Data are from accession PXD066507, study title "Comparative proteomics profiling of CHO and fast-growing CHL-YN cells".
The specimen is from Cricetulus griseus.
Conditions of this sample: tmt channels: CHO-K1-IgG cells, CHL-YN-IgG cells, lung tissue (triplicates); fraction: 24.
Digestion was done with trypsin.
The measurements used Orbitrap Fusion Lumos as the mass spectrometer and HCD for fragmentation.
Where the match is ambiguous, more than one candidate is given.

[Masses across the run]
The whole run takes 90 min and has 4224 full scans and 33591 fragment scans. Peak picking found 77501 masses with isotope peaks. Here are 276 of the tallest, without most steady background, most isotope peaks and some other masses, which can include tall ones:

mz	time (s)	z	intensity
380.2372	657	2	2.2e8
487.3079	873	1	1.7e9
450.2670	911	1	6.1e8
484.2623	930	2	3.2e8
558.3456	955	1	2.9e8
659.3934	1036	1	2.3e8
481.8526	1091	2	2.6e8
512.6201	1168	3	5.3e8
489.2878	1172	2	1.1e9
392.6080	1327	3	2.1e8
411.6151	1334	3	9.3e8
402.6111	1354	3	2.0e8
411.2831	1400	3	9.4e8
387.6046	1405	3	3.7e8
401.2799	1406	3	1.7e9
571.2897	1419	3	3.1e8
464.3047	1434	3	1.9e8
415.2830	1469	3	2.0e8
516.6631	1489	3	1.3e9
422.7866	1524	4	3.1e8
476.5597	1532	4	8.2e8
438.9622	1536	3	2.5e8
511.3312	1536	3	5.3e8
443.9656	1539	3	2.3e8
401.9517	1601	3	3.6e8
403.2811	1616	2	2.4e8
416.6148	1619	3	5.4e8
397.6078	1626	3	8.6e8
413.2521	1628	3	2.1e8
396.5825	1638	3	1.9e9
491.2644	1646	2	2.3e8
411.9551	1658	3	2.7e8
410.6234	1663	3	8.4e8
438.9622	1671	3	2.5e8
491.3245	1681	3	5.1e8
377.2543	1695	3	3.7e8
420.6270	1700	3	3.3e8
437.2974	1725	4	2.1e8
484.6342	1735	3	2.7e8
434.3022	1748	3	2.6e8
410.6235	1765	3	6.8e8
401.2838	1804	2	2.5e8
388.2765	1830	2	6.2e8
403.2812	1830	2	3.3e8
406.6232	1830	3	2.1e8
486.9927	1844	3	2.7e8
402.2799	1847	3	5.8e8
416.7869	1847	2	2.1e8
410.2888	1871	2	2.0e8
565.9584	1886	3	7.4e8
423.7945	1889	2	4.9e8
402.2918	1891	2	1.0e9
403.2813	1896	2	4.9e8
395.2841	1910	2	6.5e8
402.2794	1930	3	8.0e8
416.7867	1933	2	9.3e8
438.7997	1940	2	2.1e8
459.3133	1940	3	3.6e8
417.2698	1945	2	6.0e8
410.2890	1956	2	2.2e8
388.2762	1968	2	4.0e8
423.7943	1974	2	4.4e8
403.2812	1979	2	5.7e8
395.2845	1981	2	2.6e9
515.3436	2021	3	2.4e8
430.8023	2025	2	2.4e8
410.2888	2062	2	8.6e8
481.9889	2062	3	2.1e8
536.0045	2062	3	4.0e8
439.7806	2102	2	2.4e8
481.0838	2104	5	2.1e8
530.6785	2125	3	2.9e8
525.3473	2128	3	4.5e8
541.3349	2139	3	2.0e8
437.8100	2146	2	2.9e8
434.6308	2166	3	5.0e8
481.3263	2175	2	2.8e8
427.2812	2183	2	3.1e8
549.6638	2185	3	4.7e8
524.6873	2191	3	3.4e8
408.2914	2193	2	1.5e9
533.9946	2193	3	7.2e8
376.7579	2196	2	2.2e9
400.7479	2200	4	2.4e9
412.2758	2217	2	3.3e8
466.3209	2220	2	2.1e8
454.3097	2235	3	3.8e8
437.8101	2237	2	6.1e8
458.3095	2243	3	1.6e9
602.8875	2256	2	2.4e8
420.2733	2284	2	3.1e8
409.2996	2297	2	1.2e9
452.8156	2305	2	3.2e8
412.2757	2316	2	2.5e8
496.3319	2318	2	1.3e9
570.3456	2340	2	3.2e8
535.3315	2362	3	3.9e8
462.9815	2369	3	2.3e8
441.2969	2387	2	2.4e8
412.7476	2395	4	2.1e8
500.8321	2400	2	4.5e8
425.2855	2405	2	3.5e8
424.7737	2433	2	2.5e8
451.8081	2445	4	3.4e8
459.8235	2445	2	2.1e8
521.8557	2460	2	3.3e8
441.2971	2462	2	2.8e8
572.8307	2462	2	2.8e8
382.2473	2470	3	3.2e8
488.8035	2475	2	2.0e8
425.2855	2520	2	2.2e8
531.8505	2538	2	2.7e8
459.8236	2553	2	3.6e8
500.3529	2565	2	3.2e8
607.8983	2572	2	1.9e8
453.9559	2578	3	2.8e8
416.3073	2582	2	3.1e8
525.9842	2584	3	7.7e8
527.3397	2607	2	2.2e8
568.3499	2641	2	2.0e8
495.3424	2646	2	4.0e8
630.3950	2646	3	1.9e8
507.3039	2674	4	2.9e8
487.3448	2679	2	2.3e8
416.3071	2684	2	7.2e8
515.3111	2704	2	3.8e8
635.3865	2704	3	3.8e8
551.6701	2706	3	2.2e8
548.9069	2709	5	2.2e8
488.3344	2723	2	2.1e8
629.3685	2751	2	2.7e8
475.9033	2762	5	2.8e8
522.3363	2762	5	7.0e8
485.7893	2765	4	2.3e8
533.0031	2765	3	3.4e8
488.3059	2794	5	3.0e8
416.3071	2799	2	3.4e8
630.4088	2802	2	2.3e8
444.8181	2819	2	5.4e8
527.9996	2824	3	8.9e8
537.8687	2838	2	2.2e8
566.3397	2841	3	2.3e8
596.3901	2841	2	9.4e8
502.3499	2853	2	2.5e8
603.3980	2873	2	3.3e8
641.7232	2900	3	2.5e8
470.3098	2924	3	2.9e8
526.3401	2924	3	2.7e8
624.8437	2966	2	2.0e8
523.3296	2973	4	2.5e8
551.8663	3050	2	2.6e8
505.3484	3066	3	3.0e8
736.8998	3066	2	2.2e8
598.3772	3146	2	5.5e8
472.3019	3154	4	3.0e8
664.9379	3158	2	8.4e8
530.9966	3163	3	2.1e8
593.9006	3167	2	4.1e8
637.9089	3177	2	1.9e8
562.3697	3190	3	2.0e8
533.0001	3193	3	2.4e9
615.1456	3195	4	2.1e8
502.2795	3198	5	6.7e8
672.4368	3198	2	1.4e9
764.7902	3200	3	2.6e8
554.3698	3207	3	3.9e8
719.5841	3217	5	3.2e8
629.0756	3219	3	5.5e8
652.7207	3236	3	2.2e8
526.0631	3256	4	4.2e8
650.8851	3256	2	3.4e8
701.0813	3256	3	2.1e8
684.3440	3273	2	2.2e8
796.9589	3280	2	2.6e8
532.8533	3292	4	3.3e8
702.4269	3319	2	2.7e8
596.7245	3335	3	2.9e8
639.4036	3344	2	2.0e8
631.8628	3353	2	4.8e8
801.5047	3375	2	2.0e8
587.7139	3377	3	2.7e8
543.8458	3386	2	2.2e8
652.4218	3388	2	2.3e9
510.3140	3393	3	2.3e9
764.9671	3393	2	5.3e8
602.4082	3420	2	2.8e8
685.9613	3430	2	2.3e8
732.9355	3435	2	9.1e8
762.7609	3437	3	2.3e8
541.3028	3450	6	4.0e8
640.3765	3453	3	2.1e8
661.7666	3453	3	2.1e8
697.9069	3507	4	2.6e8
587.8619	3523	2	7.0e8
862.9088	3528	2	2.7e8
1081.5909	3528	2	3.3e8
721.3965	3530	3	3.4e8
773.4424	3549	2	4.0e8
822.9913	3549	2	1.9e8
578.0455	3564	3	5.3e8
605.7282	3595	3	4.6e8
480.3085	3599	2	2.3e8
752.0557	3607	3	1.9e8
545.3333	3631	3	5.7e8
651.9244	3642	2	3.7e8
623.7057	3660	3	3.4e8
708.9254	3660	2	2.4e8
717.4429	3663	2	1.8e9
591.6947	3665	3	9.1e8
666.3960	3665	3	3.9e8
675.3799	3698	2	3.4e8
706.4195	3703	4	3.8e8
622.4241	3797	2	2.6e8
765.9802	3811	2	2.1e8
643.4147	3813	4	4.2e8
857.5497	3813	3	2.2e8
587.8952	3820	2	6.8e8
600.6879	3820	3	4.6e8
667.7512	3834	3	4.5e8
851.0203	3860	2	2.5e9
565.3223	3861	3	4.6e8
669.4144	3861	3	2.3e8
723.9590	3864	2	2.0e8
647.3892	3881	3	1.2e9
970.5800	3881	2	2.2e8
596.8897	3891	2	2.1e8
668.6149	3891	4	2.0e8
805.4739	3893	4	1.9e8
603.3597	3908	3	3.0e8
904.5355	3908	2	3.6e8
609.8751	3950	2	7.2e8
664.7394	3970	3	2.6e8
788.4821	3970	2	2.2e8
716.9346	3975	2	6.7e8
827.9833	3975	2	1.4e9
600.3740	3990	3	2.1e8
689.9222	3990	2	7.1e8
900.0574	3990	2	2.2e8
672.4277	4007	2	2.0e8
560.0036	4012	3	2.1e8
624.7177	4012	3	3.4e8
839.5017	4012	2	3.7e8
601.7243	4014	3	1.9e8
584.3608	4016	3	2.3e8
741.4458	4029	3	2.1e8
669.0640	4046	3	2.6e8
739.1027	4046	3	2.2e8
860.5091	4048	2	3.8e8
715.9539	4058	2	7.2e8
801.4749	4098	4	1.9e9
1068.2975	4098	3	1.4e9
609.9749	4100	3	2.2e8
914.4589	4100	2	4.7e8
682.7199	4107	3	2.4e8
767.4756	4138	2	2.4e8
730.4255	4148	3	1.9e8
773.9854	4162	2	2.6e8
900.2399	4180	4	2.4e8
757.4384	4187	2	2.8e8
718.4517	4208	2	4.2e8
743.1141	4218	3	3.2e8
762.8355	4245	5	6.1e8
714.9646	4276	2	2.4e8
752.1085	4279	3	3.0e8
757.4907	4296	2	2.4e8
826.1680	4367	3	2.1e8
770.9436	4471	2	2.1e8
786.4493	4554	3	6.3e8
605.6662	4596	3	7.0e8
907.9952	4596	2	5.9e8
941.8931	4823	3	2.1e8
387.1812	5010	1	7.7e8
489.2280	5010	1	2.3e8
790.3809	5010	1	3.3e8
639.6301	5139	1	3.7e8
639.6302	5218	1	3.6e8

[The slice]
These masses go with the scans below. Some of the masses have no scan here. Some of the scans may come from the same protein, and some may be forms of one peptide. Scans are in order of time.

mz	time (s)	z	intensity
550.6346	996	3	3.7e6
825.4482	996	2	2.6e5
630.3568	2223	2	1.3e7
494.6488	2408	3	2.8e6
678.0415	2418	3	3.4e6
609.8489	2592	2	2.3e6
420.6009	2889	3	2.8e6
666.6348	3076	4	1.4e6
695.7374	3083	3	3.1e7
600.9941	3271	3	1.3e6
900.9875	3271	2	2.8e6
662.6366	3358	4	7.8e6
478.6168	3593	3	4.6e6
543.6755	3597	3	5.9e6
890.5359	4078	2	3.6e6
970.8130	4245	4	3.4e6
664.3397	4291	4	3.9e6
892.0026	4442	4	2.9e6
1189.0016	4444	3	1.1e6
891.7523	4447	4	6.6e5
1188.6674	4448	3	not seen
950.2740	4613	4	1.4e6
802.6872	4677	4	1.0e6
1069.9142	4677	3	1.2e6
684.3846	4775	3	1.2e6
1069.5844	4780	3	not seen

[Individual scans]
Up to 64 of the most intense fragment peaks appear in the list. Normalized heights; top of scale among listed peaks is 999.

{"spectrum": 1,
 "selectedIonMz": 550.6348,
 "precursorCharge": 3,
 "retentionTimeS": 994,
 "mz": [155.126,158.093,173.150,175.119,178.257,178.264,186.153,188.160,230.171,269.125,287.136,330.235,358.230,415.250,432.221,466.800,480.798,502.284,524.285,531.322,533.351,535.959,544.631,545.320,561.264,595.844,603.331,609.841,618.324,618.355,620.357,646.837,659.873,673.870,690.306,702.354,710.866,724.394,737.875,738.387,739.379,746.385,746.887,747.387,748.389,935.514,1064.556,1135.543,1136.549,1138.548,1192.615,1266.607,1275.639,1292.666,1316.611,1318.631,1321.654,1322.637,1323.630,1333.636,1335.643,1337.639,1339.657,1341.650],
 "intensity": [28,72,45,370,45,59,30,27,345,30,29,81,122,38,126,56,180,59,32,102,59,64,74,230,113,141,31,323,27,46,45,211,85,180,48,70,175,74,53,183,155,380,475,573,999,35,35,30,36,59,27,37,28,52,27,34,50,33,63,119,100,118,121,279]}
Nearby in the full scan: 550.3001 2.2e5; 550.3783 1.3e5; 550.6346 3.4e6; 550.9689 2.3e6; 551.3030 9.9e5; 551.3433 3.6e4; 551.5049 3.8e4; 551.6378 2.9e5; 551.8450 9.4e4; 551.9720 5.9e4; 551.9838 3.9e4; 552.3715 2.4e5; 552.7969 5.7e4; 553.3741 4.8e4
Peptide matches:
  [+229.1629]-QGSTK[+229.1629]EEQER: confident
From: NOP14 nucleolar protein (Nop14, A0A8C2LPU1)
Matched peaks:
ion	m/z
y1-NH3	158.093
y1	175.119
tag ion	230.171
y2-NH3	287.136
a1	330.235
b1	358.230
b2	415.250
y3	432.221
b5^2	480.798
b3	502.284
y6^2	524.285
p-H2O^3	544.631
b6^2	545.320
y4	561.264
b4	603.331
b7^2	609.841
y8^2	618.324
y9^2	646.837
b8^2	673.870
y5	690.306
b9^2	738.387
y9-NH3	1275.639
y9	1292.666

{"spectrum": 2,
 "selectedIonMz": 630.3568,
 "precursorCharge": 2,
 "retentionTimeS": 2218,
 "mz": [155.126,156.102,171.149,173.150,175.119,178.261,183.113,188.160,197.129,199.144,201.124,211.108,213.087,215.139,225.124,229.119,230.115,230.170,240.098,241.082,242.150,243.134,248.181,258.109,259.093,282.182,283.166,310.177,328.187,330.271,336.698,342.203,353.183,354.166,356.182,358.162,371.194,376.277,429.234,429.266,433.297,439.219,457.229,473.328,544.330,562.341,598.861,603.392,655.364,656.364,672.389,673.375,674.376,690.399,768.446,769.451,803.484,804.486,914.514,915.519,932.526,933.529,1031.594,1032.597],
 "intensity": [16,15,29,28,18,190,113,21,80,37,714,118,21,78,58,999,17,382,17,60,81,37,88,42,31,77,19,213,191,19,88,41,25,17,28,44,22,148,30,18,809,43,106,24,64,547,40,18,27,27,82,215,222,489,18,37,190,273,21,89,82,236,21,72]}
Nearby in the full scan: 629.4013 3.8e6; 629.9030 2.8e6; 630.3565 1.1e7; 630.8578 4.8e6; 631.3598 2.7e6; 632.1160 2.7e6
Peptide matches:
  EVVEIQEGK[+229.1629]: confident
From: Large ribosomal subunit protein mL66 (LOC113832540, A0A9J7EYW3)
Matched peaks:
ion	m/z
internal VV-CO	171.149
internal VV	199.144
a2	201.124
b2-H2O	211.108
internal EI-CO	215.139
internal EI-H2O	225.124
b2	229.119
internal QE-CO	230.115
tag ion	230.170
internal QE-H2O	240.098
internal IQ	242.150
internal EI	243.134
internal QE	258.109
b3-H2O	310.177
b3	328.187
y4-H2O^2	336.698
internal VEI	342.203
internal EIQ-H2O	353.183
internal EIQ	371.194
y1	376.277
a4	429.234
y2	433.297
b4-H2O	439.219
b4	457.229
y3-H2O	544.330
y3	562.341
y4-H2O	672.389
y4-NH3	673.375
y4	690.399
y5	803.484
y6-H2O	914.514
y6	932.526
y7	1031.594

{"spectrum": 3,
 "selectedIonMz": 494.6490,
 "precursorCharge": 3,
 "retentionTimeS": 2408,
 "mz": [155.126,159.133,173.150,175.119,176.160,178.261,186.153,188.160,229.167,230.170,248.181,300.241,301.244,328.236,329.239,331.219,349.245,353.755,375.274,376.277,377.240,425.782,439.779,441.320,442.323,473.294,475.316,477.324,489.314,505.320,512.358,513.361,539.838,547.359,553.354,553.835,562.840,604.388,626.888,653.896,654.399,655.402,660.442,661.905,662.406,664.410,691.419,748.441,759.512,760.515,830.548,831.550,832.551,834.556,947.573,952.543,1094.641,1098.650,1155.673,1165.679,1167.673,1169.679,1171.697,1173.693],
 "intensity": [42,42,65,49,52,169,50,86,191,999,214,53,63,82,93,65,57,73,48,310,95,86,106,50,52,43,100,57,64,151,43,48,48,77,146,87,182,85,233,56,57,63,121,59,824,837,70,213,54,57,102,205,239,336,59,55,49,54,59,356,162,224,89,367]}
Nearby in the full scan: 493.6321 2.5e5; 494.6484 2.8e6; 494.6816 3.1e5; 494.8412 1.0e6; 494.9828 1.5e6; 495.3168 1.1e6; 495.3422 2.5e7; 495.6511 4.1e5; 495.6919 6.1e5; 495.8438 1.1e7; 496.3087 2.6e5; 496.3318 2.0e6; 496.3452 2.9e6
Peptide matches:
  [+229.1629]-FK[+229.1629]GSVEK[+229.1629]: probable
From: Syntaxin-binding protein 2 (H671_4g12600, A0A061I6B8)
Matched peaks:
ion	m/z
tag ion	230.170
a1	349.245
y1	376.277
b1	377.240
b4^2	439.779
b5^2	489.314
y2	505.320
y6^2	553.354
b6^2	553.835
y3	604.388
y4	691.419
y5	748.441

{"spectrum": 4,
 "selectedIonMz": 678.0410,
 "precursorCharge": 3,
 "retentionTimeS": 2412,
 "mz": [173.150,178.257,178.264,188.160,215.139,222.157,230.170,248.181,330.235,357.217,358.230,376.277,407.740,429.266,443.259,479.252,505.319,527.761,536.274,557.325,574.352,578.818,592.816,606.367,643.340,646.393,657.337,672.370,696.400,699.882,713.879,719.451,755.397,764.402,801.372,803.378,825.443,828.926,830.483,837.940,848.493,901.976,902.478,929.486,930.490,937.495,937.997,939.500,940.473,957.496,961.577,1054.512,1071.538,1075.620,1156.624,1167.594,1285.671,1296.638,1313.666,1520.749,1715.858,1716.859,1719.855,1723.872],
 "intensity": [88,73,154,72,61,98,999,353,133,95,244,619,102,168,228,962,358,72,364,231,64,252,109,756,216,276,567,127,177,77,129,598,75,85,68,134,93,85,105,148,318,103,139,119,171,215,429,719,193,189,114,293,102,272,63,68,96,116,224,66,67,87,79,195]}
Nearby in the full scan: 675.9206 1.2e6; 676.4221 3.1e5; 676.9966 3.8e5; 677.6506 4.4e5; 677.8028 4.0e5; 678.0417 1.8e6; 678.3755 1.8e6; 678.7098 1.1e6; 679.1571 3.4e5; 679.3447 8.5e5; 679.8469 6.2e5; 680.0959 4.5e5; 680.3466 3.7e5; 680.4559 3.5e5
Peptide matches:
  [+229.1629]-QAQREDNLELTEK[+229.1629]: confident
From: NOP14 nucleolar protein (Nop14, A0A8C2LPU1)
Matched peaks:
ion	m/z
internal LT	215.139
tag ion	230.170
a1	330.235
b4^2	357.217
b1	358.230
y1	376.277
b2	429.266
b6^2	479.252
y2	505.319
b7-NH3^2	527.761
b7^2	536.274
b3	557.325
b8^2	592.816
y3	606.367
b9^2	657.337
p-NH3^3	672.370
b4-NH3	696.400
b10^2	713.879
y4	719.451
b11-H2O^2	755.397
b11^2	764.402
b5-NH3	825.443
b12^2	828.926
y5-H2O	830.483
y12^2	837.940
y5	848.493
b6-NH3	940.473
b6	957.496
y6	961.577
b7-NH3	1054.512
b7	1071.538
y7	1075.620
b8-NH3	1167.594
a9	1285.671
b9-NH3	1296.638
b9	1313.666

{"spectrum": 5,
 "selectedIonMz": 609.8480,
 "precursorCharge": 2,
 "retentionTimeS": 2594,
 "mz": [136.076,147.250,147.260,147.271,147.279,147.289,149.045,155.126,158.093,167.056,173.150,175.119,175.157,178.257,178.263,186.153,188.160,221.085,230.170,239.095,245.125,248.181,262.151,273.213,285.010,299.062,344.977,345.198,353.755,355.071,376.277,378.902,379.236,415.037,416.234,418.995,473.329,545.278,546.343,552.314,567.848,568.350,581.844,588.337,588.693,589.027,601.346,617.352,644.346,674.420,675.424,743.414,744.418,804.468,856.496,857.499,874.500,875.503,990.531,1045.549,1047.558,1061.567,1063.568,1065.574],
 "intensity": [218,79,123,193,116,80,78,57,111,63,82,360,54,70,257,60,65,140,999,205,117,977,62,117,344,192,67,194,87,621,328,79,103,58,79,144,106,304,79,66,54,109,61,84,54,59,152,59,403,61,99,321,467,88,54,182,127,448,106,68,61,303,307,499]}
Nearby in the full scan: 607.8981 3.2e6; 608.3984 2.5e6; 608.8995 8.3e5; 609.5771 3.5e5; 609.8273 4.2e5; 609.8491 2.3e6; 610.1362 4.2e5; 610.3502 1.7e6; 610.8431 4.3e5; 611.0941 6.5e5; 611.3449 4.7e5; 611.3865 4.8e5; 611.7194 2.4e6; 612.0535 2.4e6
Peptide matches:
  [+229.1629]-DAEVVLTSR: confident
From: Twinkle mtDNA helicase (I79_023898, G3IJ66)
Matched peaks:
ion	m/z
y1-NH3	158.093
y1	175.119
tag ion	230.170
y2-NH3	245.125
y2	262.151
b1	345.198
b2	416.234
b3	545.278
b4	644.346
y6	674.420
b5	743.414
b6	856.496
y8	874.500

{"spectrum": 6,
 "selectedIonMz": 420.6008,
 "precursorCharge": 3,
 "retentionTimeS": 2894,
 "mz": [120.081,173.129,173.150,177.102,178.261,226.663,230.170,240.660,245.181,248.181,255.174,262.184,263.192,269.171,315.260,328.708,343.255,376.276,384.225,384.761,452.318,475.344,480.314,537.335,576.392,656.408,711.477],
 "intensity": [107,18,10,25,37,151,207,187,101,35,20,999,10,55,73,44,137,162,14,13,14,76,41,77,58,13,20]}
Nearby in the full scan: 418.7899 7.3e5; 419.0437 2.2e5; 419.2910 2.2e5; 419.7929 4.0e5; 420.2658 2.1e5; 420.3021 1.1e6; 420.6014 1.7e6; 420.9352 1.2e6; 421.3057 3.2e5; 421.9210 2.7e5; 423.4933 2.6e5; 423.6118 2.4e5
Peptide matches:
  [+229.1629]-IHGFTVK[+229.1629]: confident
From: Presequence protease, mitochondrial (Pitrm1, G3GR85)
Matched peaks:
ion	m/z
imm(F)	120.081
tag ion	230.170
b2^2	240.660
b3^2	269.171
a1	315.260
b1	343.255
y1	376.276
b5-H2O^2	384.225
a2	452.318
y2	475.344
b2	480.314
b3	537.335
y3	576.392

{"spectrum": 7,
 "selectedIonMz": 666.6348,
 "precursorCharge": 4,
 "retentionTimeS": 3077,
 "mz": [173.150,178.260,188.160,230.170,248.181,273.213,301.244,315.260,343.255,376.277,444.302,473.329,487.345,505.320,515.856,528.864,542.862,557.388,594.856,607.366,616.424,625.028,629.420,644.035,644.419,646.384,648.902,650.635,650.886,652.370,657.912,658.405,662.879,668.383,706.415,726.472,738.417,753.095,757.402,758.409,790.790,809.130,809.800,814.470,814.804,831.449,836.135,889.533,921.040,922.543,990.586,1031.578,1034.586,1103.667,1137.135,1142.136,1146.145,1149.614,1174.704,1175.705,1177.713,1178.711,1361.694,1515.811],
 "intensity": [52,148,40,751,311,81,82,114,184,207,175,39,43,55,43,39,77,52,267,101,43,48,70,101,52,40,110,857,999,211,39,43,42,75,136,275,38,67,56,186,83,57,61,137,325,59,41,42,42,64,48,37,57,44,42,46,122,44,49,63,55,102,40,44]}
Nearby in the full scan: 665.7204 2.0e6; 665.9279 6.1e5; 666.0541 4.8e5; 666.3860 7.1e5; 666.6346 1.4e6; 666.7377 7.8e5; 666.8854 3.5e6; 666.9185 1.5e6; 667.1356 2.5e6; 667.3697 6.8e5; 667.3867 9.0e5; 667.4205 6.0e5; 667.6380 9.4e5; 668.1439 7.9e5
Peptide matches:
  [+229.1629]-LTLSM[+15.9949]K[+229.1629]PDDK[+229.1629]YYEK[+229.1629]: confident
From: Presequence protease, mitochondrial (Pitrm1, G3GR85)
Matched peaks:
ion	m/z
tag ion	230.170
a1	315.260
b1	343.255
y1	376.277
b2	444.302
y2	505.320
b3	557.388
y5^2	594.856
a4	616.424
y9^3	625.028
b4	644.419
p-CH4SO^4	650.635
p-CH4SO^4+i	650.886
y6^2	652.370
y3	668.383
b9^2	738.417
y8^2	758.409
y4	831.449
y8	1515.811

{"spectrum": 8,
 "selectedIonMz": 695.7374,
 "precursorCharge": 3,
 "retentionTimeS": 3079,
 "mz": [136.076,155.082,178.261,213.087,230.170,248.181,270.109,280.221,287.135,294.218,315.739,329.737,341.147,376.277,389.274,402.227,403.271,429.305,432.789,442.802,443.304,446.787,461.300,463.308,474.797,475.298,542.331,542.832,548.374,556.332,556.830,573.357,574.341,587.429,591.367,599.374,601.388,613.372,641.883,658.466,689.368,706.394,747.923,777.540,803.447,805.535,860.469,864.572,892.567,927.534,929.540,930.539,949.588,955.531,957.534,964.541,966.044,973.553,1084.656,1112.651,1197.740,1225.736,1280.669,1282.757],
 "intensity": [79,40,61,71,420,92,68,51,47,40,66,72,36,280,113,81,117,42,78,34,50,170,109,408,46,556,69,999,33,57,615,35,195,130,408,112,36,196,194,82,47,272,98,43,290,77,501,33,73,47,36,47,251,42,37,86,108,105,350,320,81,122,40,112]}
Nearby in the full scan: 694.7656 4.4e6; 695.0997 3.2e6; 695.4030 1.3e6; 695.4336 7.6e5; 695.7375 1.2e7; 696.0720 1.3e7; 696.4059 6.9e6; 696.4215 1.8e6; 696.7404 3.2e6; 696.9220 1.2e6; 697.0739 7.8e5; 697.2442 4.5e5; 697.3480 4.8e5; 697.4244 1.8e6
Peptide matches:
  [+229.1629]-K[+229.1629]AFSGYLGPDQSK[+229.1629]: confident
From: S-formylglutathione hydrolase (A0A8C2MAB2)
Matched peaks:
ion	m/z
imm(Y)	136.076
internal GP	155.082
internal PD	213.087
tag ion	230.170
internal GPD	270.109
b1^2	294.218
b2^2	329.737
internal PDQ	341.147
y1	376.277
y5^2	402.227
b3^2	403.271
b4^2	446.787
y2	463.308
b5^2	475.298
b6^2	556.830
y3-H2O	573.357
y3-NH3	574.341
b1	587.429
y3	591.367
b7^2	613.372
b8^2	641.883
b2	658.466
y4-NH3	689.368
y4	706.394
b10^2	747.923
a3	777.540
y5	803.447
b3	805.535
y6	860.469
a4	864.572
b4	892.567
b5	949.588
y7	973.553
a6	1084.656
b6	1112.651
a7	1197.740
b7	1225.736
y10	1280.669
b8	1282.757

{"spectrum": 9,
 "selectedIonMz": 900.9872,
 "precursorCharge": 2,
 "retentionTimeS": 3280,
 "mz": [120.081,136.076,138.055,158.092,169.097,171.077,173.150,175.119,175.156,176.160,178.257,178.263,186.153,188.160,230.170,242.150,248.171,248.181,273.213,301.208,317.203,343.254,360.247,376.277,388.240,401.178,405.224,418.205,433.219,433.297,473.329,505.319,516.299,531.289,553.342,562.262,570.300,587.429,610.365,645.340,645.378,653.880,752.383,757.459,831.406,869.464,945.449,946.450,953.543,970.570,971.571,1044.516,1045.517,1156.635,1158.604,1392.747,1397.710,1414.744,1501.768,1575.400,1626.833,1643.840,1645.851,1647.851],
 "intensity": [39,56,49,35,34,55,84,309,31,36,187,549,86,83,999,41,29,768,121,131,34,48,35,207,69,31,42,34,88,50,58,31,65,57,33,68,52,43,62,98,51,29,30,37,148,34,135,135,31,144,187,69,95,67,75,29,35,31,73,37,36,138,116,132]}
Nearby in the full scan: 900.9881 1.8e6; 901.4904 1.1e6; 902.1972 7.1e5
Peptide matches:
  [+229.1629]-ASQEADNVLILQDR: confident
From: Twinkle mtDNA helicase (I79_023898, G3IJ66)
Matched peaks:
ion	m/z
y1-NH3	158.092
y1	175.119
tag ion	230.170
a1	273.213
b1	301.208
a2	360.247
b2	388.240
y3-NH3	401.178
y3	418.205
b3	516.299
y4	531.289
b4	645.340
y6	757.459
b6	831.406
b7	945.449
b7+i	946.450
y8-NH3	953.543
y8	970.570
b8	1044.516
y10	1156.635

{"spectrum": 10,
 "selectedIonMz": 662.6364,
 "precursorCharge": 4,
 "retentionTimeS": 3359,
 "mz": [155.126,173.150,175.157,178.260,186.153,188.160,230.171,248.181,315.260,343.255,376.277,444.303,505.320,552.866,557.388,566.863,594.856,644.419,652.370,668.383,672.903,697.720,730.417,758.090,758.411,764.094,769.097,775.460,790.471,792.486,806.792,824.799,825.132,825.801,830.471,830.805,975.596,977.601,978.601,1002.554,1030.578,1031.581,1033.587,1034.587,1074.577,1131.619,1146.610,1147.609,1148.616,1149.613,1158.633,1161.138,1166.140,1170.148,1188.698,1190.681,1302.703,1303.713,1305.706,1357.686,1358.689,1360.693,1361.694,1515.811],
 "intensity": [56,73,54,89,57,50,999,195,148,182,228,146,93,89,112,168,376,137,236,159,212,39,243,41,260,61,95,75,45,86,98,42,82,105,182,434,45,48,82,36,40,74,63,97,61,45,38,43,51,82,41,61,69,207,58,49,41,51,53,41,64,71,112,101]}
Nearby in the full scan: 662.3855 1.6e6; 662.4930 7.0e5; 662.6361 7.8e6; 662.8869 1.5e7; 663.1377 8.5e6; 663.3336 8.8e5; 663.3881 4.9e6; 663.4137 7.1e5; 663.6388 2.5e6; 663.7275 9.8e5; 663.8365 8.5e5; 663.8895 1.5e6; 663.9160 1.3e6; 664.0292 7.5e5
Compared with scan 7, the neutral mass is about 15.99 Da lighter. The peaks in common include that scan's b4, y1, y2, y3, y5^2, y6^2, y8 and y8^2. Shifted by that mass, divided by the ion's charge: that scan's b9^2 to 730.417.
Peptide matches:
  [+229.1629]-LTLSMK[+229.1629]PDDK[+229.1629]YYEK[+229.1629]: confident
From: Presequence protease, mitochondrial (Pitrm1, G3GR85)
Matched peaks:
ion	m/z
tag ion	230.171
a1	315.260
b1	343.255
y1	376.277
b2	444.303
y2	505.320
b3	557.388
b6^2	566.863
y5^2	594.856
b4	644.419
y6^2	652.370
y3	668.383
b8^2	672.903
y11^3	697.720
b9^2	730.417
b13^3	758.090
y8^2	758.411
y13^3	769.097
b5	775.460
y10^2	1002.554
y5	1188.698
y8	1515.811

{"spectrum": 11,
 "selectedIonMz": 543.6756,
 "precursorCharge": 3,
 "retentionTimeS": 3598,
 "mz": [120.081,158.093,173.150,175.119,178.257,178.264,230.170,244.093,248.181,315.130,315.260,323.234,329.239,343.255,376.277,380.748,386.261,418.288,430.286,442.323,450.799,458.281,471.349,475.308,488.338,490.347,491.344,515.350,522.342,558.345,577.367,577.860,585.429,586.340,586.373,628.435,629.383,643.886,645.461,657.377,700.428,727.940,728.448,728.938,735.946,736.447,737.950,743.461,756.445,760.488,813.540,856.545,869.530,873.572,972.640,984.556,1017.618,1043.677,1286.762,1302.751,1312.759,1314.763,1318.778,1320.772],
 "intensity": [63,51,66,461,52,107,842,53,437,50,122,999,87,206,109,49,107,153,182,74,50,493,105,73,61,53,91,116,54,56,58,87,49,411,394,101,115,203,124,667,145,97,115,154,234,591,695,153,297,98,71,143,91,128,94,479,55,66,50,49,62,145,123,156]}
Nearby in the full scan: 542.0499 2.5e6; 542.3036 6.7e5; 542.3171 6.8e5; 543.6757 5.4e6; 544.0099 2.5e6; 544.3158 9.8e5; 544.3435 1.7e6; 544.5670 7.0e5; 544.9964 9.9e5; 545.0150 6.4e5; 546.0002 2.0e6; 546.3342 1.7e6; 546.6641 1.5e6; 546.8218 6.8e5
Peptide matches:
  [+229.1629]-LDQAVLDLK[+229.1629]R: confident
From: Protein unc-45 homolog A (Unc45a, A0A9J7FQL1)
Matched peaks:
ion	m/z
y1-NH3	158.093
y1	175.119
tag ion	230.170
internal DQ	244.093
internal DQA	315.130
a1	315.260
y3^2	323.234
b1	343.255
y4^2	380.748
a2	430.286
b2	458.281
internal LK[+229.1629]	471.349
y2-NH3	515.350
y7^2	522.342
a3	558.345
y8-H2O^2	577.367
y8-NH3^2	577.860
b3	586.340
y8^2	586.373
y3-NH3	628.435
a4	629.383
y9^2	643.886
y3	645.461
b4	657.377
a5	728.448
y4-NH3	743.461
b5	756.445
y4	760.488
y5-NH3	856.545
b6	869.530
y5	873.572
y6	972.640
b7	984.556
y7	1043.677
y9	1286.762

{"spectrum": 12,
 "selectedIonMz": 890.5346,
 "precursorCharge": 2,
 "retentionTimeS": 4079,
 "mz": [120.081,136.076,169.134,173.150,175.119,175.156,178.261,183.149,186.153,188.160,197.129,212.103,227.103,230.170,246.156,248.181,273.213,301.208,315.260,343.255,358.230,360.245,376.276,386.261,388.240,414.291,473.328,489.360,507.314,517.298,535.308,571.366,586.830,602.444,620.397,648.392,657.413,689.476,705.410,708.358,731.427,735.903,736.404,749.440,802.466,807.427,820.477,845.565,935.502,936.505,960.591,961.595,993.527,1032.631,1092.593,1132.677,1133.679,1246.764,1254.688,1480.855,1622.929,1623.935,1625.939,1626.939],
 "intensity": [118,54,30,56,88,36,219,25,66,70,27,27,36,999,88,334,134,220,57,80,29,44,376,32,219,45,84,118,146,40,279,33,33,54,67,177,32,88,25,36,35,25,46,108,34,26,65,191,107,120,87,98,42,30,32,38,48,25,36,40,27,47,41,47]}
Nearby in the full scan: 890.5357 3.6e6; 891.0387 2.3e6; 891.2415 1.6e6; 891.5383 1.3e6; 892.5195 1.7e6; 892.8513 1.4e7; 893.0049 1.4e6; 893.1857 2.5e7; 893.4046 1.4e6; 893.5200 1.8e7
Peptide matches:
  [+229.1629]-ASFITAN[+0.9840]GVSLLK[+229.1629]: confident
From: Protein unc-45 homolog A (Unc45a, A0A9J7FQL1)
Matched peaks:
ion	m/z
imm(F)	120.081
tag ion	230.170
a1	273.213
b1	301.208
a2	360.245
y1	376.276
b2	388.240
y2	489.360
a3	507.314
b3-H2O	517.298
b3	535.308
y3	602.444
a4	620.397
b4	648.392
y4	689.476
b5-H2O	731.427
b5	749.440
b6-H2O	802.466
b6	820.477
y6	845.565
b7	935.502
b7+i	936.505
y7	960.591
y7+i	961.595
y9	1132.677
y9+i	1133.679

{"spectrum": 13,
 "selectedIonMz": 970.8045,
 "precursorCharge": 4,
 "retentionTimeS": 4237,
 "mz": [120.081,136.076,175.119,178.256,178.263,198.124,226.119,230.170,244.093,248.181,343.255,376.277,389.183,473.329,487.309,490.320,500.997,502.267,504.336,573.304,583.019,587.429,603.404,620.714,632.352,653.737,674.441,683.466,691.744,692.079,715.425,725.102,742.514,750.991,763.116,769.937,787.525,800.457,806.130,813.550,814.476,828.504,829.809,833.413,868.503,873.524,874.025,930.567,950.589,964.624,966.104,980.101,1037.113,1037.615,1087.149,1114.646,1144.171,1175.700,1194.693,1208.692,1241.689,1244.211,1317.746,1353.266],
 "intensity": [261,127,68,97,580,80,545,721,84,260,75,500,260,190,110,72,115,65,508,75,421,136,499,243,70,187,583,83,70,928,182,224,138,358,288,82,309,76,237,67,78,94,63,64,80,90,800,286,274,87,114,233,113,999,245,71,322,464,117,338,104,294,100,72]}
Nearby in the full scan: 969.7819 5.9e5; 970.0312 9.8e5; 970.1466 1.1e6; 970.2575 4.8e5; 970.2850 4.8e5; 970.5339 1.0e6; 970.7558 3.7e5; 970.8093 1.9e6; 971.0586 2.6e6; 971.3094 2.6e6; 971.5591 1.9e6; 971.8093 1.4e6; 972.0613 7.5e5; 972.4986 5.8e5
Peptide matches:
  [+229.1629]-K[+229.1629]AGLSLK[+229.1629]DMDLVDVNEAFAPQYLAVQK[+229.1629]: confident
From: Unconventional myosin-Vb (I79_013090, G3HQI8)
Matched peaks:
ion	m/z
imm(F)	120.081
imm(Y)	136.076
internal PQ-CO	198.124
internal PQ	226.119
tag ion	230.170
internal NE	244.093
y1	376.277
internal PQY	389.183
y2-NH3	487.309
b8^3	500.997
internal PQYL	502.267
y2	504.336
internal PQYLA	573.304
b10^3	583.019
b1	587.429
y3	603.404
b11^3	620.714
b12^3	653.737
y4	674.441
b13^3	692.079
b14^3	725.102
b8^2	750.991
b15^3	763.116
y5	787.525
b16^3	806.130
b17^3	829.809
b10^2	874.025
b11^2	930.567
y6	950.589
b12^2	980.101
b13^2	1037.615
b14^2	1087.149
b15^2	1144.171
y8	1175.700
b16^2	1208.692
b17^2	1244.211
b18^2	1317.746
b19^2	1353.266

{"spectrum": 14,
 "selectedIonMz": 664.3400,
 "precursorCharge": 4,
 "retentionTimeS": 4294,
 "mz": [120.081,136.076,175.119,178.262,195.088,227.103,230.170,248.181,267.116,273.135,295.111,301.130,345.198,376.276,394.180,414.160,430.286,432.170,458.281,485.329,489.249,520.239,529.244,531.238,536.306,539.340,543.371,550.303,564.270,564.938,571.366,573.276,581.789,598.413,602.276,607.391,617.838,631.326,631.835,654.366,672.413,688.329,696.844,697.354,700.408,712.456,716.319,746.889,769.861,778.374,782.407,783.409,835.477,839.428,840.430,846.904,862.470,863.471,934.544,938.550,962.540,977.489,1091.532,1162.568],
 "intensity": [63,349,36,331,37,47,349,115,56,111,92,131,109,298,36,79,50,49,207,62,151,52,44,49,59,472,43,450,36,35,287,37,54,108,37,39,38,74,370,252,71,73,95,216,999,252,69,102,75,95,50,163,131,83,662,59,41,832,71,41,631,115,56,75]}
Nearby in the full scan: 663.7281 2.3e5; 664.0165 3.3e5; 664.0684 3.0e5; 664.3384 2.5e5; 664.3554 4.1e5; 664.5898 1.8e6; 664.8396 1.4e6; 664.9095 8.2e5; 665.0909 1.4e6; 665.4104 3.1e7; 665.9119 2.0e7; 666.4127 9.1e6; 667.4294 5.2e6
Peptide matches:
  [+229.1629]-DLIEYVHYMVANHGEDYK[+229.1629]: confident
From: Nucleolar protein 16 (Nop16, G3H196)
Matched peaks:
ion	m/z
imm(Y)	136.076
internal HG	195.088
tag ion	230.170
internal YM-CO	267.116
internal HY-CO	273.135
internal YM	295.111
internal HY	301.130
b1	345.198
y1	376.276
internal YMV	394.180
a2	430.286
internal HYM	432.170
b2	458.281
y6^2	489.249
internal EYVH	529.244
internal VHYM	531.238
y2	539.340
a3	543.371
b7^2	550.303
y12^3	564.938
b3	571.366
y8-NH3^2	573.276
y8^2	581.789
y9^2	631.326
b8^2	631.835
y3	654.366
a4	672.413
y10-NH3^2	688.329
y10^2	696.844
b9^2	697.354
b4	700.408
b10^2	746.889
y11-NH3^2	769.861
y11^2	778.374
b11^2	782.407
y4	783.409
a5	835.477
b12^2	839.428
y5	840.430
y12^2	846.904
b5	863.471
a6	934.544
b6	962.540
y6	977.489
y7	1091.532
y8	1162.568

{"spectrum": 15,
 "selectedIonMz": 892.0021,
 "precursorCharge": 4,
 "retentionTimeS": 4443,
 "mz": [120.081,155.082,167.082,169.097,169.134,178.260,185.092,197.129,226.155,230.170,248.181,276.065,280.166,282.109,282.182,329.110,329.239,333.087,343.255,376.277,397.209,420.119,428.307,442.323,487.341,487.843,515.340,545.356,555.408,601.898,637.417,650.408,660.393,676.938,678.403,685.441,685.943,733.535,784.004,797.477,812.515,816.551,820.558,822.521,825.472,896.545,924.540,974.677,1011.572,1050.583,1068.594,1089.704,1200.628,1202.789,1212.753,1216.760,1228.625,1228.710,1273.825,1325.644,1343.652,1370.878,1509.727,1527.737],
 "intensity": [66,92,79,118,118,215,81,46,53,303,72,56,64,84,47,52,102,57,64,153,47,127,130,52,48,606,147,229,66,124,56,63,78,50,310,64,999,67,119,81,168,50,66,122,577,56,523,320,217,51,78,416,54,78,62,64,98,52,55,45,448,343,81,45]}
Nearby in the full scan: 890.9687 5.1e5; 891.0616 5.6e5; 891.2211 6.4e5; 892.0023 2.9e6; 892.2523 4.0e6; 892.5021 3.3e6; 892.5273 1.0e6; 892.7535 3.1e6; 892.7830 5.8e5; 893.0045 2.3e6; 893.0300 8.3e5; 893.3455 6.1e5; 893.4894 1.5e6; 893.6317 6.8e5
Peptide matches:
  [+229.1629]-VVSYFVSGC[+57.0215]DPSIMGIGPVPAIN[+0.9840]GALK[+229.1629]K[+229.1629]: confident
From: Unconventional myosin-Vb (I79_013090, G3HQI8)
Matched peaks:
ion	m/z
imm(F)	120.081
internal GP	155.082
internal PS-H2O	167.082
internal PA	169.097
internal PV-CO	169.134
internal PS	185.092
internal PV	197.129
tag ion	230.170
internal C[+57.0215]D	276.065
internal PAI	282.182
b1	329.239
internal GC[+57.0215]D	333.087
y1	376.277
internal PAIN[+0.9840]	397.209
internal SGC[+57.0215]D	420.119
b2	428.307
a3	487.341
y5^2	487.843
b3	515.340
y6^2	545.356
y7^2	601.898
y8^2	637.417
a4	650.408
b4-H2O	660.393
b4	678.403
y9^2	685.943
y2	733.535
y11^2	784.004
a5	797.477
y12^2	812.515
b5	825.472
a6	896.545
b6	924.540
y5	974.677
b7	1011.572
b8-H2O	1050.583
b8	1068.594
y6	1089.704
a9	1200.628
y7	1202.789
b9	1228.625
y8	1273.825
b10-H2O	1325.644
b10	1343.652
y9	1370.878
b12-H2O	1509.727
b12	1527.737

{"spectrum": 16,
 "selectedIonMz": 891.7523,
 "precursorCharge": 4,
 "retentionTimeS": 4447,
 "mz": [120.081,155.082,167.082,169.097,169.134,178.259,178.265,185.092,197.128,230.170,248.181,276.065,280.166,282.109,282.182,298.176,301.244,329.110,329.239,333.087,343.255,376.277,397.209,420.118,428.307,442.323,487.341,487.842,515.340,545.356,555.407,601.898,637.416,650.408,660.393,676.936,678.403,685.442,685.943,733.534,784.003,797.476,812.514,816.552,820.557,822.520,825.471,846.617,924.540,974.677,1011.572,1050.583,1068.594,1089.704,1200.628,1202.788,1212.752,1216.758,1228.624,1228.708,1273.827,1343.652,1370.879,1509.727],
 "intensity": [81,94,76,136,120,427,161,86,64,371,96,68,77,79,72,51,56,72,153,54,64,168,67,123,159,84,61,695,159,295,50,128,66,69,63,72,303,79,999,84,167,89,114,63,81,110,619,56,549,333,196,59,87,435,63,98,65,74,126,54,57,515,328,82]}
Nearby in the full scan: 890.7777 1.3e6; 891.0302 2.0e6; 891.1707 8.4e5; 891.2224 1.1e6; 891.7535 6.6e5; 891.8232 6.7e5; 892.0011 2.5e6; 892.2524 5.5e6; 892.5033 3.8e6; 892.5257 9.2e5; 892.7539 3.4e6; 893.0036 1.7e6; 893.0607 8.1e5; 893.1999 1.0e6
Compared with scan 15, this peptide measures about 1.00 Da lighter. The peaks in common include that scan's b7, b8, b9, b10, y1, y2, y5 and y5^2.
Peptide matches:
  [+229.1629]-VVSYFVSGC[+57.0215]DPSIMGIGPVPAINGALK[+229.1629]K[+229.1629]: confident
From: Unconventional myosin-Vb (I79_013090, G3HQI8)
Matched peaks:
ion	m/z
imm(F)	120.081
internal GP	155.082
internal PS-H2O	167.082
internal PA	169.097
internal PV-CO	169.134
internal PS	185.092
internal PV	197.128
tag ion	230.170
internal C[+57.0215]D	276.065
internal PSI-H2O	280.166
internal PAI	282.182
internal PSI	298.176
a1	301.244
b1	329.239
internal GC[+57.0215]D	333.087
y1	376.277
internal SGC[+57.0215]D	420.118
b2	428.307
a3	487.341
y5^2	487.842
b3	515.340
a4	650.408
b4-H2O	660.393
y9-NH3^2	676.936
b4	678.403
y2	733.534
a5	797.476
b5	825.471
y3	846.617
b6	924.540
y5	974.677
b7	1011.572
b8-H2O	1050.583
b8	1068.594
a9	1200.628
b9	1228.624
b10	1343.652
b12-H2O	1509.727

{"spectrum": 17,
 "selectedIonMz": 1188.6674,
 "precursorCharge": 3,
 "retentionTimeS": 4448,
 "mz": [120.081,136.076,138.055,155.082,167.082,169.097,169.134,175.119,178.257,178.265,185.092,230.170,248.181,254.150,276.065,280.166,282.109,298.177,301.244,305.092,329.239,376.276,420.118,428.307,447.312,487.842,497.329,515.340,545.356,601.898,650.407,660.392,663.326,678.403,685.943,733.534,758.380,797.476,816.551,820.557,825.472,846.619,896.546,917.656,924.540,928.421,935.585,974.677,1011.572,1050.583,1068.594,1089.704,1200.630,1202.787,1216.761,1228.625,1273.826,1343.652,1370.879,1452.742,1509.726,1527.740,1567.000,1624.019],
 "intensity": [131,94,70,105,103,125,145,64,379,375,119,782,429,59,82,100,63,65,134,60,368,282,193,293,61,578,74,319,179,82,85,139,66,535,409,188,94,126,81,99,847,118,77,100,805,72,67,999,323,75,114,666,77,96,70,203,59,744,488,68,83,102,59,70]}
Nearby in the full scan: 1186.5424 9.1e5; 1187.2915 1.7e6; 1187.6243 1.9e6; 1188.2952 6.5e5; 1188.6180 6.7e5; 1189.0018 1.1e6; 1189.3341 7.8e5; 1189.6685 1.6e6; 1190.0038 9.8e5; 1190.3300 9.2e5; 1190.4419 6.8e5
Same neutral mass as scan 16, at another charge and at about the same time. Recurring here: scan 16's b8, b9, b10, y1, y2, y3, y5 and y5^2.
Peptide matches:
  [+229.1629]-VVSYFVSGC[+57.0215]DPSIMGIGPVPAINGALK[+229.1629]K[+229.1629]: confident
From: Unconventional myosin-Vb (I79_013090, G3HQI8)
Matched peaks:
ion	m/z
imm(F)	120.081
imm(Y)	136.076
internal GP	155.082
internal PS-H2O	167.082
internal PA	169.097
internal PS	185.092
tag ion	230.170
internal GPV	254.150
internal C[+57.0215]D	276.065
internal PSI-H2O	280.166
internal PSI	298.177
a1	301.244
internal SGC[+57.0215]	305.092
b1	329.239
y1	376.276
internal SGC[+57.0215]D	420.118
b2	428.307
y5^2	487.842
b3-H2O	497.329
b3	515.340
a4	650.407
b4-H2O	660.392
b4	678.403
y2	733.534
a5	797.476
b5	825.472
y3	846.619
a6	896.546
y4	917.656
b6	924.540
y5	974.677
b7	1011.572
b8-H2O	1050.583
b8	1068.594
a9	1200.630
b9	1228.625
b10	1343.652
b12-H2O	1509.726
b12	1527.740

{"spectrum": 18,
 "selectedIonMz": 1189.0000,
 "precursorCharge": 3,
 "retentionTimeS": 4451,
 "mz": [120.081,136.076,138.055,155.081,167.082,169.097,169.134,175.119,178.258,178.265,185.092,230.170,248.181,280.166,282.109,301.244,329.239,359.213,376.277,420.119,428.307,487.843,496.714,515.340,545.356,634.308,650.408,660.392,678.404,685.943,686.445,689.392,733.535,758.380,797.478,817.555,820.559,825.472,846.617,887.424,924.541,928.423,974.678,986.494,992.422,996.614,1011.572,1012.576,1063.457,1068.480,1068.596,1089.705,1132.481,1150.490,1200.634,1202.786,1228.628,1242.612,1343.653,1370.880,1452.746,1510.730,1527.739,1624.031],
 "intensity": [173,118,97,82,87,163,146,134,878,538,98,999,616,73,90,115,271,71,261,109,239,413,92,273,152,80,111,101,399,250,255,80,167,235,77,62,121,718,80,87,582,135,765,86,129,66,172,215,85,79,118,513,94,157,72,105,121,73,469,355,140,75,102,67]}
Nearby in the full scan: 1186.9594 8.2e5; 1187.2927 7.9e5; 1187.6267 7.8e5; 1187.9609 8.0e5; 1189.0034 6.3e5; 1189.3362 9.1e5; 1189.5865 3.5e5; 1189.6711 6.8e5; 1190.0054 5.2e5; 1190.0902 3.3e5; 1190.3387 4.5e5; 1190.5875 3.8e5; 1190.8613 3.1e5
Same neutral mass as scan 15, at another charge and at about the same time. Shared peaks include scan 15's y2, y5, y5^2, y6, y6^2, y7, y9 and y9^2.
Peptide matches:
  [+229.1629]-VVSYFVSGC[+57.0215]DPSIMGIGPVPAIN[+0.9840]GALK[+229.1629]K[+229.1629]: confident
From: Unconventional myosin-Vb (I79_013090, G3HQI8)
Matched peaks:
ion	m/z
imm(F)	120.081
imm(Y)	136.076
internal GP	155.081
internal PS-H2O	167.082
internal PA	169.097
internal PS	185.092
tag ion	230.170
a1	301.244
b1	329.239
y1	376.277
internal SGC[+57.0215]D	420.119
b2	428.307
y5^2	487.843
b3	515.340
y6^2	545.356
a4	650.408
b4-H2O	660.392
b4	678.404
y9^2	685.943
y9^2+i	686.445
y2	733.535
a5	797.478
b5	825.472
y3	846.617
b6	924.541
y5	974.678
b7	1011.572
b7+i	1012.576
b8	1068.596
y6	1089.705
a9	1200.634
y7	1202.786
b9	1228.628
b10	1343.653
y9	1370.880
b12	1527.739
y12	1624.031

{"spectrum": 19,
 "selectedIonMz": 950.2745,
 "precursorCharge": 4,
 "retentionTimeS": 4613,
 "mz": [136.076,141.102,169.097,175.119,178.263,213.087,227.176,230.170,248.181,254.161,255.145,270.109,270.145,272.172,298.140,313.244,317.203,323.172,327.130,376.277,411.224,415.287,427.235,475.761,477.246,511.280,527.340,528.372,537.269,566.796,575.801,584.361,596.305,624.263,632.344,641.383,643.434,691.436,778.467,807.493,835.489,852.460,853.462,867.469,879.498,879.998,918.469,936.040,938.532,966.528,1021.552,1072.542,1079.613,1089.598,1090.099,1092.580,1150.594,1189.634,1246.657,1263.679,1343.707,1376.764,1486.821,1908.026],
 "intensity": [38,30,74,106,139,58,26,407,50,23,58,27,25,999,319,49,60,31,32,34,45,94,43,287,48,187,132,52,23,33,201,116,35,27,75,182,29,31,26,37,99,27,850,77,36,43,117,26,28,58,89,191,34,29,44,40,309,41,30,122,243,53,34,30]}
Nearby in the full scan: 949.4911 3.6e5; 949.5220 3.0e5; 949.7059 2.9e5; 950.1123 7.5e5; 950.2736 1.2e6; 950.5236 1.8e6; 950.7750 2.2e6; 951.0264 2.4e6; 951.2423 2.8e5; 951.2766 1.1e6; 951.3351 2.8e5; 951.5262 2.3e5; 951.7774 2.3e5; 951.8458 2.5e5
Peptide matches:
  [+229.1629]-SPLGGPDPAELLLMGSYLGK[+229.1629]PGPPQPALAQDPR: confident
From: Nuclear pore membrane protein 121 (A0A8C2QMH1)
Matched peaks:
ion	m/z
imm(Y)	136.076
internal PA-CO	141.102
internal PA	169.097
y1	175.119
internal PD	213.087
internal LL	227.176
tag ion	230.170
y2-H2O	254.161
y2-NH3	255.145
internal GPD	270.109
y2	272.172
internal PAE	298.140
b1	317.203
internal PPQ	323.172
internal GGPD	327.130
internal PAEL	411.224
internal GK[+229.1629]	415.287
internal PGPPQ	477.246
b3	527.340
internal LGK[+229.1629]	528.372
internal PLGGPD	537.269
b4	584.361
internal PALAQD	596.305
b5	641.383
internal YLGK[+229.1629]	691.436
b7	853.462
y8	867.469
y15^2	879.498
y15^2+i	879.998
y16^2	936.040
b9	1021.552
y19^2	1089.598
y19^2+i	1090.099
y10	1092.580
b10	1150.594
y11	1189.634
y12	1246.657
b11	1263.679
y13	1343.707
b12	1376.764

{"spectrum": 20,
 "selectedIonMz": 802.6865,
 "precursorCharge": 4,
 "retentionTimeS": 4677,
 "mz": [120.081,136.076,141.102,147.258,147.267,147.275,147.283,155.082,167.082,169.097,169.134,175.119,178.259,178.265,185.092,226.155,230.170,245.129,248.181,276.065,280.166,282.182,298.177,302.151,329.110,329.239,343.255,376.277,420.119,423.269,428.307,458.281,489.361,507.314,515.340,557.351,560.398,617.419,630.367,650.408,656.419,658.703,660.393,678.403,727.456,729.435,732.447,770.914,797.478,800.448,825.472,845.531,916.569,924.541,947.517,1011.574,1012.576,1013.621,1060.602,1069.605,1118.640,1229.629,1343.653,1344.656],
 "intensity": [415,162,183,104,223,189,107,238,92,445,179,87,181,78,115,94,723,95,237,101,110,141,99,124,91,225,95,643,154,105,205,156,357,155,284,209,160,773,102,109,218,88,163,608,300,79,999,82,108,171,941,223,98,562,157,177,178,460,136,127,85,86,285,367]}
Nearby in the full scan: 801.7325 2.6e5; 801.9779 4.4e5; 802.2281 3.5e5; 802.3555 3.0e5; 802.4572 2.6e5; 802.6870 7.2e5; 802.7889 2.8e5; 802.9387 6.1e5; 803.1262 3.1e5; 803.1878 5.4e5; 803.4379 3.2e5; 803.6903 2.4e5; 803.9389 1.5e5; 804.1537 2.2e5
Relative to scan 18, this peptide measures about 357.26 Da lighter. Shared peaks include that scan's b2, b3, b4, b5, b6, b7, b10 and y1. Moved by the same mass: scan 18's y3 to 489.361 (y2 here), y5 to 617.419 (y4 here), y6 to 732.447 (y5 here), y7 to 845.531 (y6 here), y9 to 1013.621 (y8 here).
Peptide matches:
  [+229.1629]-VVSYFVSGC[+57.0215]DPSIMGIGPVPAIN[+0.9840]GALK[+229.1629]: confident
From: Unconventional myosin-Vb (I79_013090, G3HQI8)
Matched peaks:
ion	m/z
imm(F)	120.081
imm(Y)	136.076
internal PA-CO	141.102
internal GP	155.082
internal PS-H2O	167.082
internal PA	169.097
internal PS	185.092
tag ion	230.170
internal C[+57.0215]D	276.065
internal PSI-H2O	280.166
internal PAI	282.182
internal PSI	298.177
b1	329.239
y1	376.277
internal SGC[+57.0215]D	420.119
y6^2	423.269
b2	428.307
y2	489.361
y8^2	507.314
b3	515.340
y3	560.398
y4	617.419
a4	650.408
b4-H2O	660.393
b4	678.403
y5	732.447
a5	797.478
b5	825.472
y6	845.531
y7	916.569
b6	924.541
b7	1011.574
b7+i	1012.576
y8	1013.621
b10	1343.653
b10+i	1344.656

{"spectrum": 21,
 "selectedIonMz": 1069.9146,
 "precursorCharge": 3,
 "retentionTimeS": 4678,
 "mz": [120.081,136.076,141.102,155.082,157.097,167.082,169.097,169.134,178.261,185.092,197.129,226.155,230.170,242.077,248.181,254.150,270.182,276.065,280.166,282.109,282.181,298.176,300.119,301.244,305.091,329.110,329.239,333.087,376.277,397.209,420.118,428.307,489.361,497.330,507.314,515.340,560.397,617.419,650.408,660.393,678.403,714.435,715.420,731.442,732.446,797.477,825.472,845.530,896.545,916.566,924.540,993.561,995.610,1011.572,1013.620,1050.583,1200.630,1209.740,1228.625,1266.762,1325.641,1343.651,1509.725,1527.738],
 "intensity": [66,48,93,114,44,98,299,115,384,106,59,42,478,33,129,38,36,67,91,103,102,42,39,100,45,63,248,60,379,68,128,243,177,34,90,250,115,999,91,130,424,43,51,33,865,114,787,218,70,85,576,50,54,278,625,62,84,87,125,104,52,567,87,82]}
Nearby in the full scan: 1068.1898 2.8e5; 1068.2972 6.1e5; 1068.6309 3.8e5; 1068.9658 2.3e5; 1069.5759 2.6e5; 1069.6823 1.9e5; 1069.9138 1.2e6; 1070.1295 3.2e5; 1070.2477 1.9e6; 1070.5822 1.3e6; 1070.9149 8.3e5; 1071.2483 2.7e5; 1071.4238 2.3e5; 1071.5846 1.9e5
Same neutral mass as scan 20, at another charge and at about the same time. The peaks in common include that scan's y2, y3, y4, y5, y6, y7, y8 and y8^2.
Peptide matches:
  [+229.1629]-VVSYFVSGC[+57.0215]DPSIMGIGPVPAIN[+0.9840]GALK[+229.1629]: confident
From: Unconventional myosin-Vb (I79_013090, G3HQI8)
Matched peaks:
ion	m/z
imm(F)	120.081
imm(Y)	136.076
internal PA-CO	141.102
internal GP	155.082
internal PS-CO	157.097
internal PS-H2O	167.082
internal PA	169.097
internal PV-CO	169.134
internal PS	185.092
internal PV	197.129
tag ion	230.170
internal GPV	254.150
internal C[+57.0215]D	276.065
internal PSI-H2O	280.166
internal DPS-H2O	282.109
internal PAI	282.181
internal PSI	298.176
internal DPS	300.119
a1	301.244
internal SGC[+57.0215]	305.091
b1	329.239
internal GC[+57.0215]D	333.087
y1	376.277
internal PAIN[+0.9840]	397.209
internal SGC[+57.0215]D	420.118
b2	428.307
y2	489.361
b3-H2O	497.330
y8^2	507.314
b3	515.340
y3	560.397
y4	617.419
a4	650.408
b4-H2O	660.393
b4	678.403
y5-NH3	715.420
y5	732.446
a5	797.477
b5	825.472
y6	845.530
a6	896.545
y7	916.566
b6	924.540
b7-H2O	993.561
b7	1011.572
y8	1013.620
b8-H2O	1050.583
a9	1200.630
y10	1209.740
b9	1228.625
y11	1266.762
b10-H2O	1325.641
b10	1343.651
b12-H2O	1509.725
b12	1527.738

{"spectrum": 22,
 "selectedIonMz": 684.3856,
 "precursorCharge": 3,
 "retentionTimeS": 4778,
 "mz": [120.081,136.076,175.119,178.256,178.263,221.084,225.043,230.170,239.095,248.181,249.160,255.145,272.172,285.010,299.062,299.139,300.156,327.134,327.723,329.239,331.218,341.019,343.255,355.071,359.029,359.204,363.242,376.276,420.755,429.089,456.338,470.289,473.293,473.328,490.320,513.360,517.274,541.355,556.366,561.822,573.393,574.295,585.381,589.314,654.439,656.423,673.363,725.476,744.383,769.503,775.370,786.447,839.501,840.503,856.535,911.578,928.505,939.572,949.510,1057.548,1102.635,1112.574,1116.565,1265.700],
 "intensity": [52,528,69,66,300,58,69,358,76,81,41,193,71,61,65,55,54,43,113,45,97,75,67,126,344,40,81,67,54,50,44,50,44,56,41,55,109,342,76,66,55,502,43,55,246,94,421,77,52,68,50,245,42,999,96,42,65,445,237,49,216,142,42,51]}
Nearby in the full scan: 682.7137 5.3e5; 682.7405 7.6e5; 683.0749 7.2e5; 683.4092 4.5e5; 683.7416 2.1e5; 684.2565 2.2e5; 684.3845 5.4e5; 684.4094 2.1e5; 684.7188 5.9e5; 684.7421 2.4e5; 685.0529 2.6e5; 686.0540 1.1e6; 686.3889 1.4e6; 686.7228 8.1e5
Peptide matches:
  [+229.1629]-TPLIADVYYIVGGTSPR: confident
From: N-acylethanolamine-hydrolyzing acid amidase (Naaa, A0A3L7INC1)
Matched peaks:
ion	m/z
imm(Y)	136.076
y1	175.119
tag ion	230.170
y2-NH3	255.145
y2	272.172
internal YY-CO	299.139
internal IAD	300.156
internal YY	327.134
b1	331.218
y3	359.204
a3	513.360
y5	517.274
b3	541.355
y6	574.295
b4	654.439
y7	673.363
b5	725.476
y8	786.447
b6	840.503
a7	911.578
b7	939.572
y9	949.510
b8	1102.635
y10	1112.574
b9	1265.700

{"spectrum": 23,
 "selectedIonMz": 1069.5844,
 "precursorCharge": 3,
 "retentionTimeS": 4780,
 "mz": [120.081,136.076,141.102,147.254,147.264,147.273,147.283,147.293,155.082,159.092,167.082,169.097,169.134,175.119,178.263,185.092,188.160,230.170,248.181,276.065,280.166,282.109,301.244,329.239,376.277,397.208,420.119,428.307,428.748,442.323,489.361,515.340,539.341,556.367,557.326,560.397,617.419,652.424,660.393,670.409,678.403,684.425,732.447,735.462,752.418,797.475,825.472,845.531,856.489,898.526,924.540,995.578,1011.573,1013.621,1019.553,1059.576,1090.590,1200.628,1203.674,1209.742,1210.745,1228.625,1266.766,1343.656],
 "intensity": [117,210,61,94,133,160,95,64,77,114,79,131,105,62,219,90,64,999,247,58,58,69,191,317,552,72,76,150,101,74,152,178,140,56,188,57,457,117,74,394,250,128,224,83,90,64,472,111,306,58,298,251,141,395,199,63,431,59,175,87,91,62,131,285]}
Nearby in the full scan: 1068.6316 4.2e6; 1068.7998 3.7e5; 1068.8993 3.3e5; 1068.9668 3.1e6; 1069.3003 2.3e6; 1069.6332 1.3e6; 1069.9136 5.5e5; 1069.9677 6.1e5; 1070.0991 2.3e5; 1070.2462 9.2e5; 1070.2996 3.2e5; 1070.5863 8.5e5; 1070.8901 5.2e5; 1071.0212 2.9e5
Against scan 20, the neutral mass is about 0.99 Da lighter. The peaks in common include scan 20's b5, b6, b7, b10, y1, y2, y3 and y4.
Peptide matches:
  [+229.1629]-VVSYFVSGC[+57.0215]DPSIMGIGPVPAINGALK[+229.1629]: confident
From: Unconventional myosin-Vb (I79_013090, G3HQI8)
Matched peaks:
ion	m/z
imm(F)	120.081
imm(Y)	136.076
tag ion	230.170
a1	301.244
b1	329.239
y1	376.277
internal SGC[+57.0215]D	420.119
b2	428.307
y2	489.361
b3	515.340
y3	560.397
y4	617.419
b4-H2O	660.393
b4	678.403
a5	797.475
b5	825.472
b6	924.540
b7	1011.573
a9	1200.628
b9	1228.625
b10	1343.656

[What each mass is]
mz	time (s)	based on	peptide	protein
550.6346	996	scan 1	[+229.1629]-QGSTK[+229.1629]EEQER	Nop14
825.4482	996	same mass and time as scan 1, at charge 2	[+229.1629]-QGSTK[+229.1629]EEQER	Nop14
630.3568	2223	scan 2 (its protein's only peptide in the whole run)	EVVEIQEGK[+229.1629]	Large ribosomal subunit protein mL66 (A0A9J7EYW3) (rests on one peptide)
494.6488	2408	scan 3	[+229.1629]-FK[+229.1629]GSVEK[+229.1629]	Syntaxin-binding protein 2 (A0A061I6B8)
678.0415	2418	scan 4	[+229.1629]-QAQREDNLELTEK[+229.1629]	Nop14
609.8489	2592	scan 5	[+229.1629]-DAEVVLTSR	Twinkle mtDNA helicase (G3IJ66)
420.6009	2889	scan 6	[+229.1629]-IHGFTVK[+229.1629]	Pitrm1
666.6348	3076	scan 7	[+229.1629]-LTLSM[+15.9949]K[+229.1629]PDDK[+229.1629]YYEK[+229.1629]	Pitrm1
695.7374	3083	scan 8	[+229.1629]-K[+229.1629]AFSGYLGPDQSK[+229.1629]	S-formylglutathione hydrolase (A0A8C2MAB2)
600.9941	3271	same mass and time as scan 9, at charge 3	[+229.1629]-ASQEADNVLILQDR	Twinkle mtDNA helicase (G3IJ66)
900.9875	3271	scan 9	[+229.1629]-ASQEADNVLILQDR	Twinkle mtDNA helicase (G3IJ66)
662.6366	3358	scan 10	[+229.1629]-LTLSMK[+229.1629]PDDK[+229.1629]YYEK[+229.1629]	Pitrm1
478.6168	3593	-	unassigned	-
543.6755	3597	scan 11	[+229.1629]-LDQAVLDLK[+229.1629]R	Unc45a
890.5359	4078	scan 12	[+229.1629]-ASFITAN[+0.9840]GVSLLK[+229.1629]	Unc45a
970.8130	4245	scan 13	[+229.1629]-K[+229.1629]AGLSLK[+229.1629]DMDLVDVNEAFAPQYLAVQK[+229.1629]	Unconventional myosin-Vb (G3HQI8)
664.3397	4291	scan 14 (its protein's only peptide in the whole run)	[+229.1629]-DLIEYVHYMVANHGEDYK[+229.1629]	Nop16 (rests on one peptide)
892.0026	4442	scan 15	[+229.1629]-VVSYFVSGC[+57.0215]DPSIMGIGPVPAIN[+0.9840]GALK[+229.1629]K[+229.1629]	Unconventional myosin-Vb (G3HQI8)
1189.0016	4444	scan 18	[+229.1629]-VVSYFVSGC[+57.0215]DPSIMGIGPVPAIN[+0.9840]GALK[+229.1629]K[+229.1629]	Unconventional myosin-Vb (G3HQI8)
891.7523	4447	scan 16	[+229.1629]-VVSYFVSGC[+57.0215]DPSIMGIGPVPAINGALK[+229.1629]K[+229.1629]	Unconventional myosin-Vb (G3HQI8)
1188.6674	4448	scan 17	[+229.1629]-VVSYFVSGC[+57.0215]DPSIMGIGPVPAINGALK[+229.1629]K[+229.1629]	Unconventional myosin-Vb (G3HQI8)
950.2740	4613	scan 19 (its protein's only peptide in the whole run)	[+229.1629]-SPLGGPDPAELLLMGSYLGK[+229.1629]PGPPQPALAQDPR	Nuclear pore membrane protein 121 (A0A8C2QMH1) (rests on one peptide)
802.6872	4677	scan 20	[+229.1629]-VVSYFVSGC[+57.0215]DPSIMGIGPVPAIN[+0.9840]GALK[+229.1629]	Unconventional myosin-Vb (G3HQI8)
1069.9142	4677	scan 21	[+229.1629]-VVSYFVSGC[+57.0215]DPSIMGIGPVPAIN[+0.9840]GALK[+229.1629]	Unconventional myosin-Vb (G3HQI8)
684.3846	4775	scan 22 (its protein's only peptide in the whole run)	[+229.1629]-TPLIADVYYIVGGTSPR	Naaa (rests on one peptide)
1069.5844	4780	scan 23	[+229.1629]-VVSYFVSGC[+57.0215]DPSIMGIGPVPAINGALK[+229.1629]	Unconventional myosin-Vb (G3HQI8)

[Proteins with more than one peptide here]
- Scans 1 and 4: 2 peptides of NOP14 nucleolar protein (Nop14, A0A8C2LPU1). These scans cover residues 206-218 and 786-795 of its 891 residues.
- Scans 5 and 9: 2 peptides of Twinkle mtDNA helicase (I79_023898, G3IJ66). These scans cover residues 258-266 and 580-593 of its 690 residues.
- Scans 6, 7 and 10: 2 peptides of Presequence protease, mitochondrial (Pitrm1, G3GR85). These scans cover residues 46-52 and 500-513 of its 1036 residues.
- Scans 11 and 12: 2 peptides of Protein unc-45 homolog A (Unc45a, A0A9J7FQL1). These scans cover residues 150-159 and 513-525 of its 986 residues.
- Scans 13, 15, 16, 17, 18, 20, 21 and 23: 3 peptides of Unconventional myosin-Vb (I79_013090, G3HQI8). These scans cover residues 1891-1944 of its 2009 residues.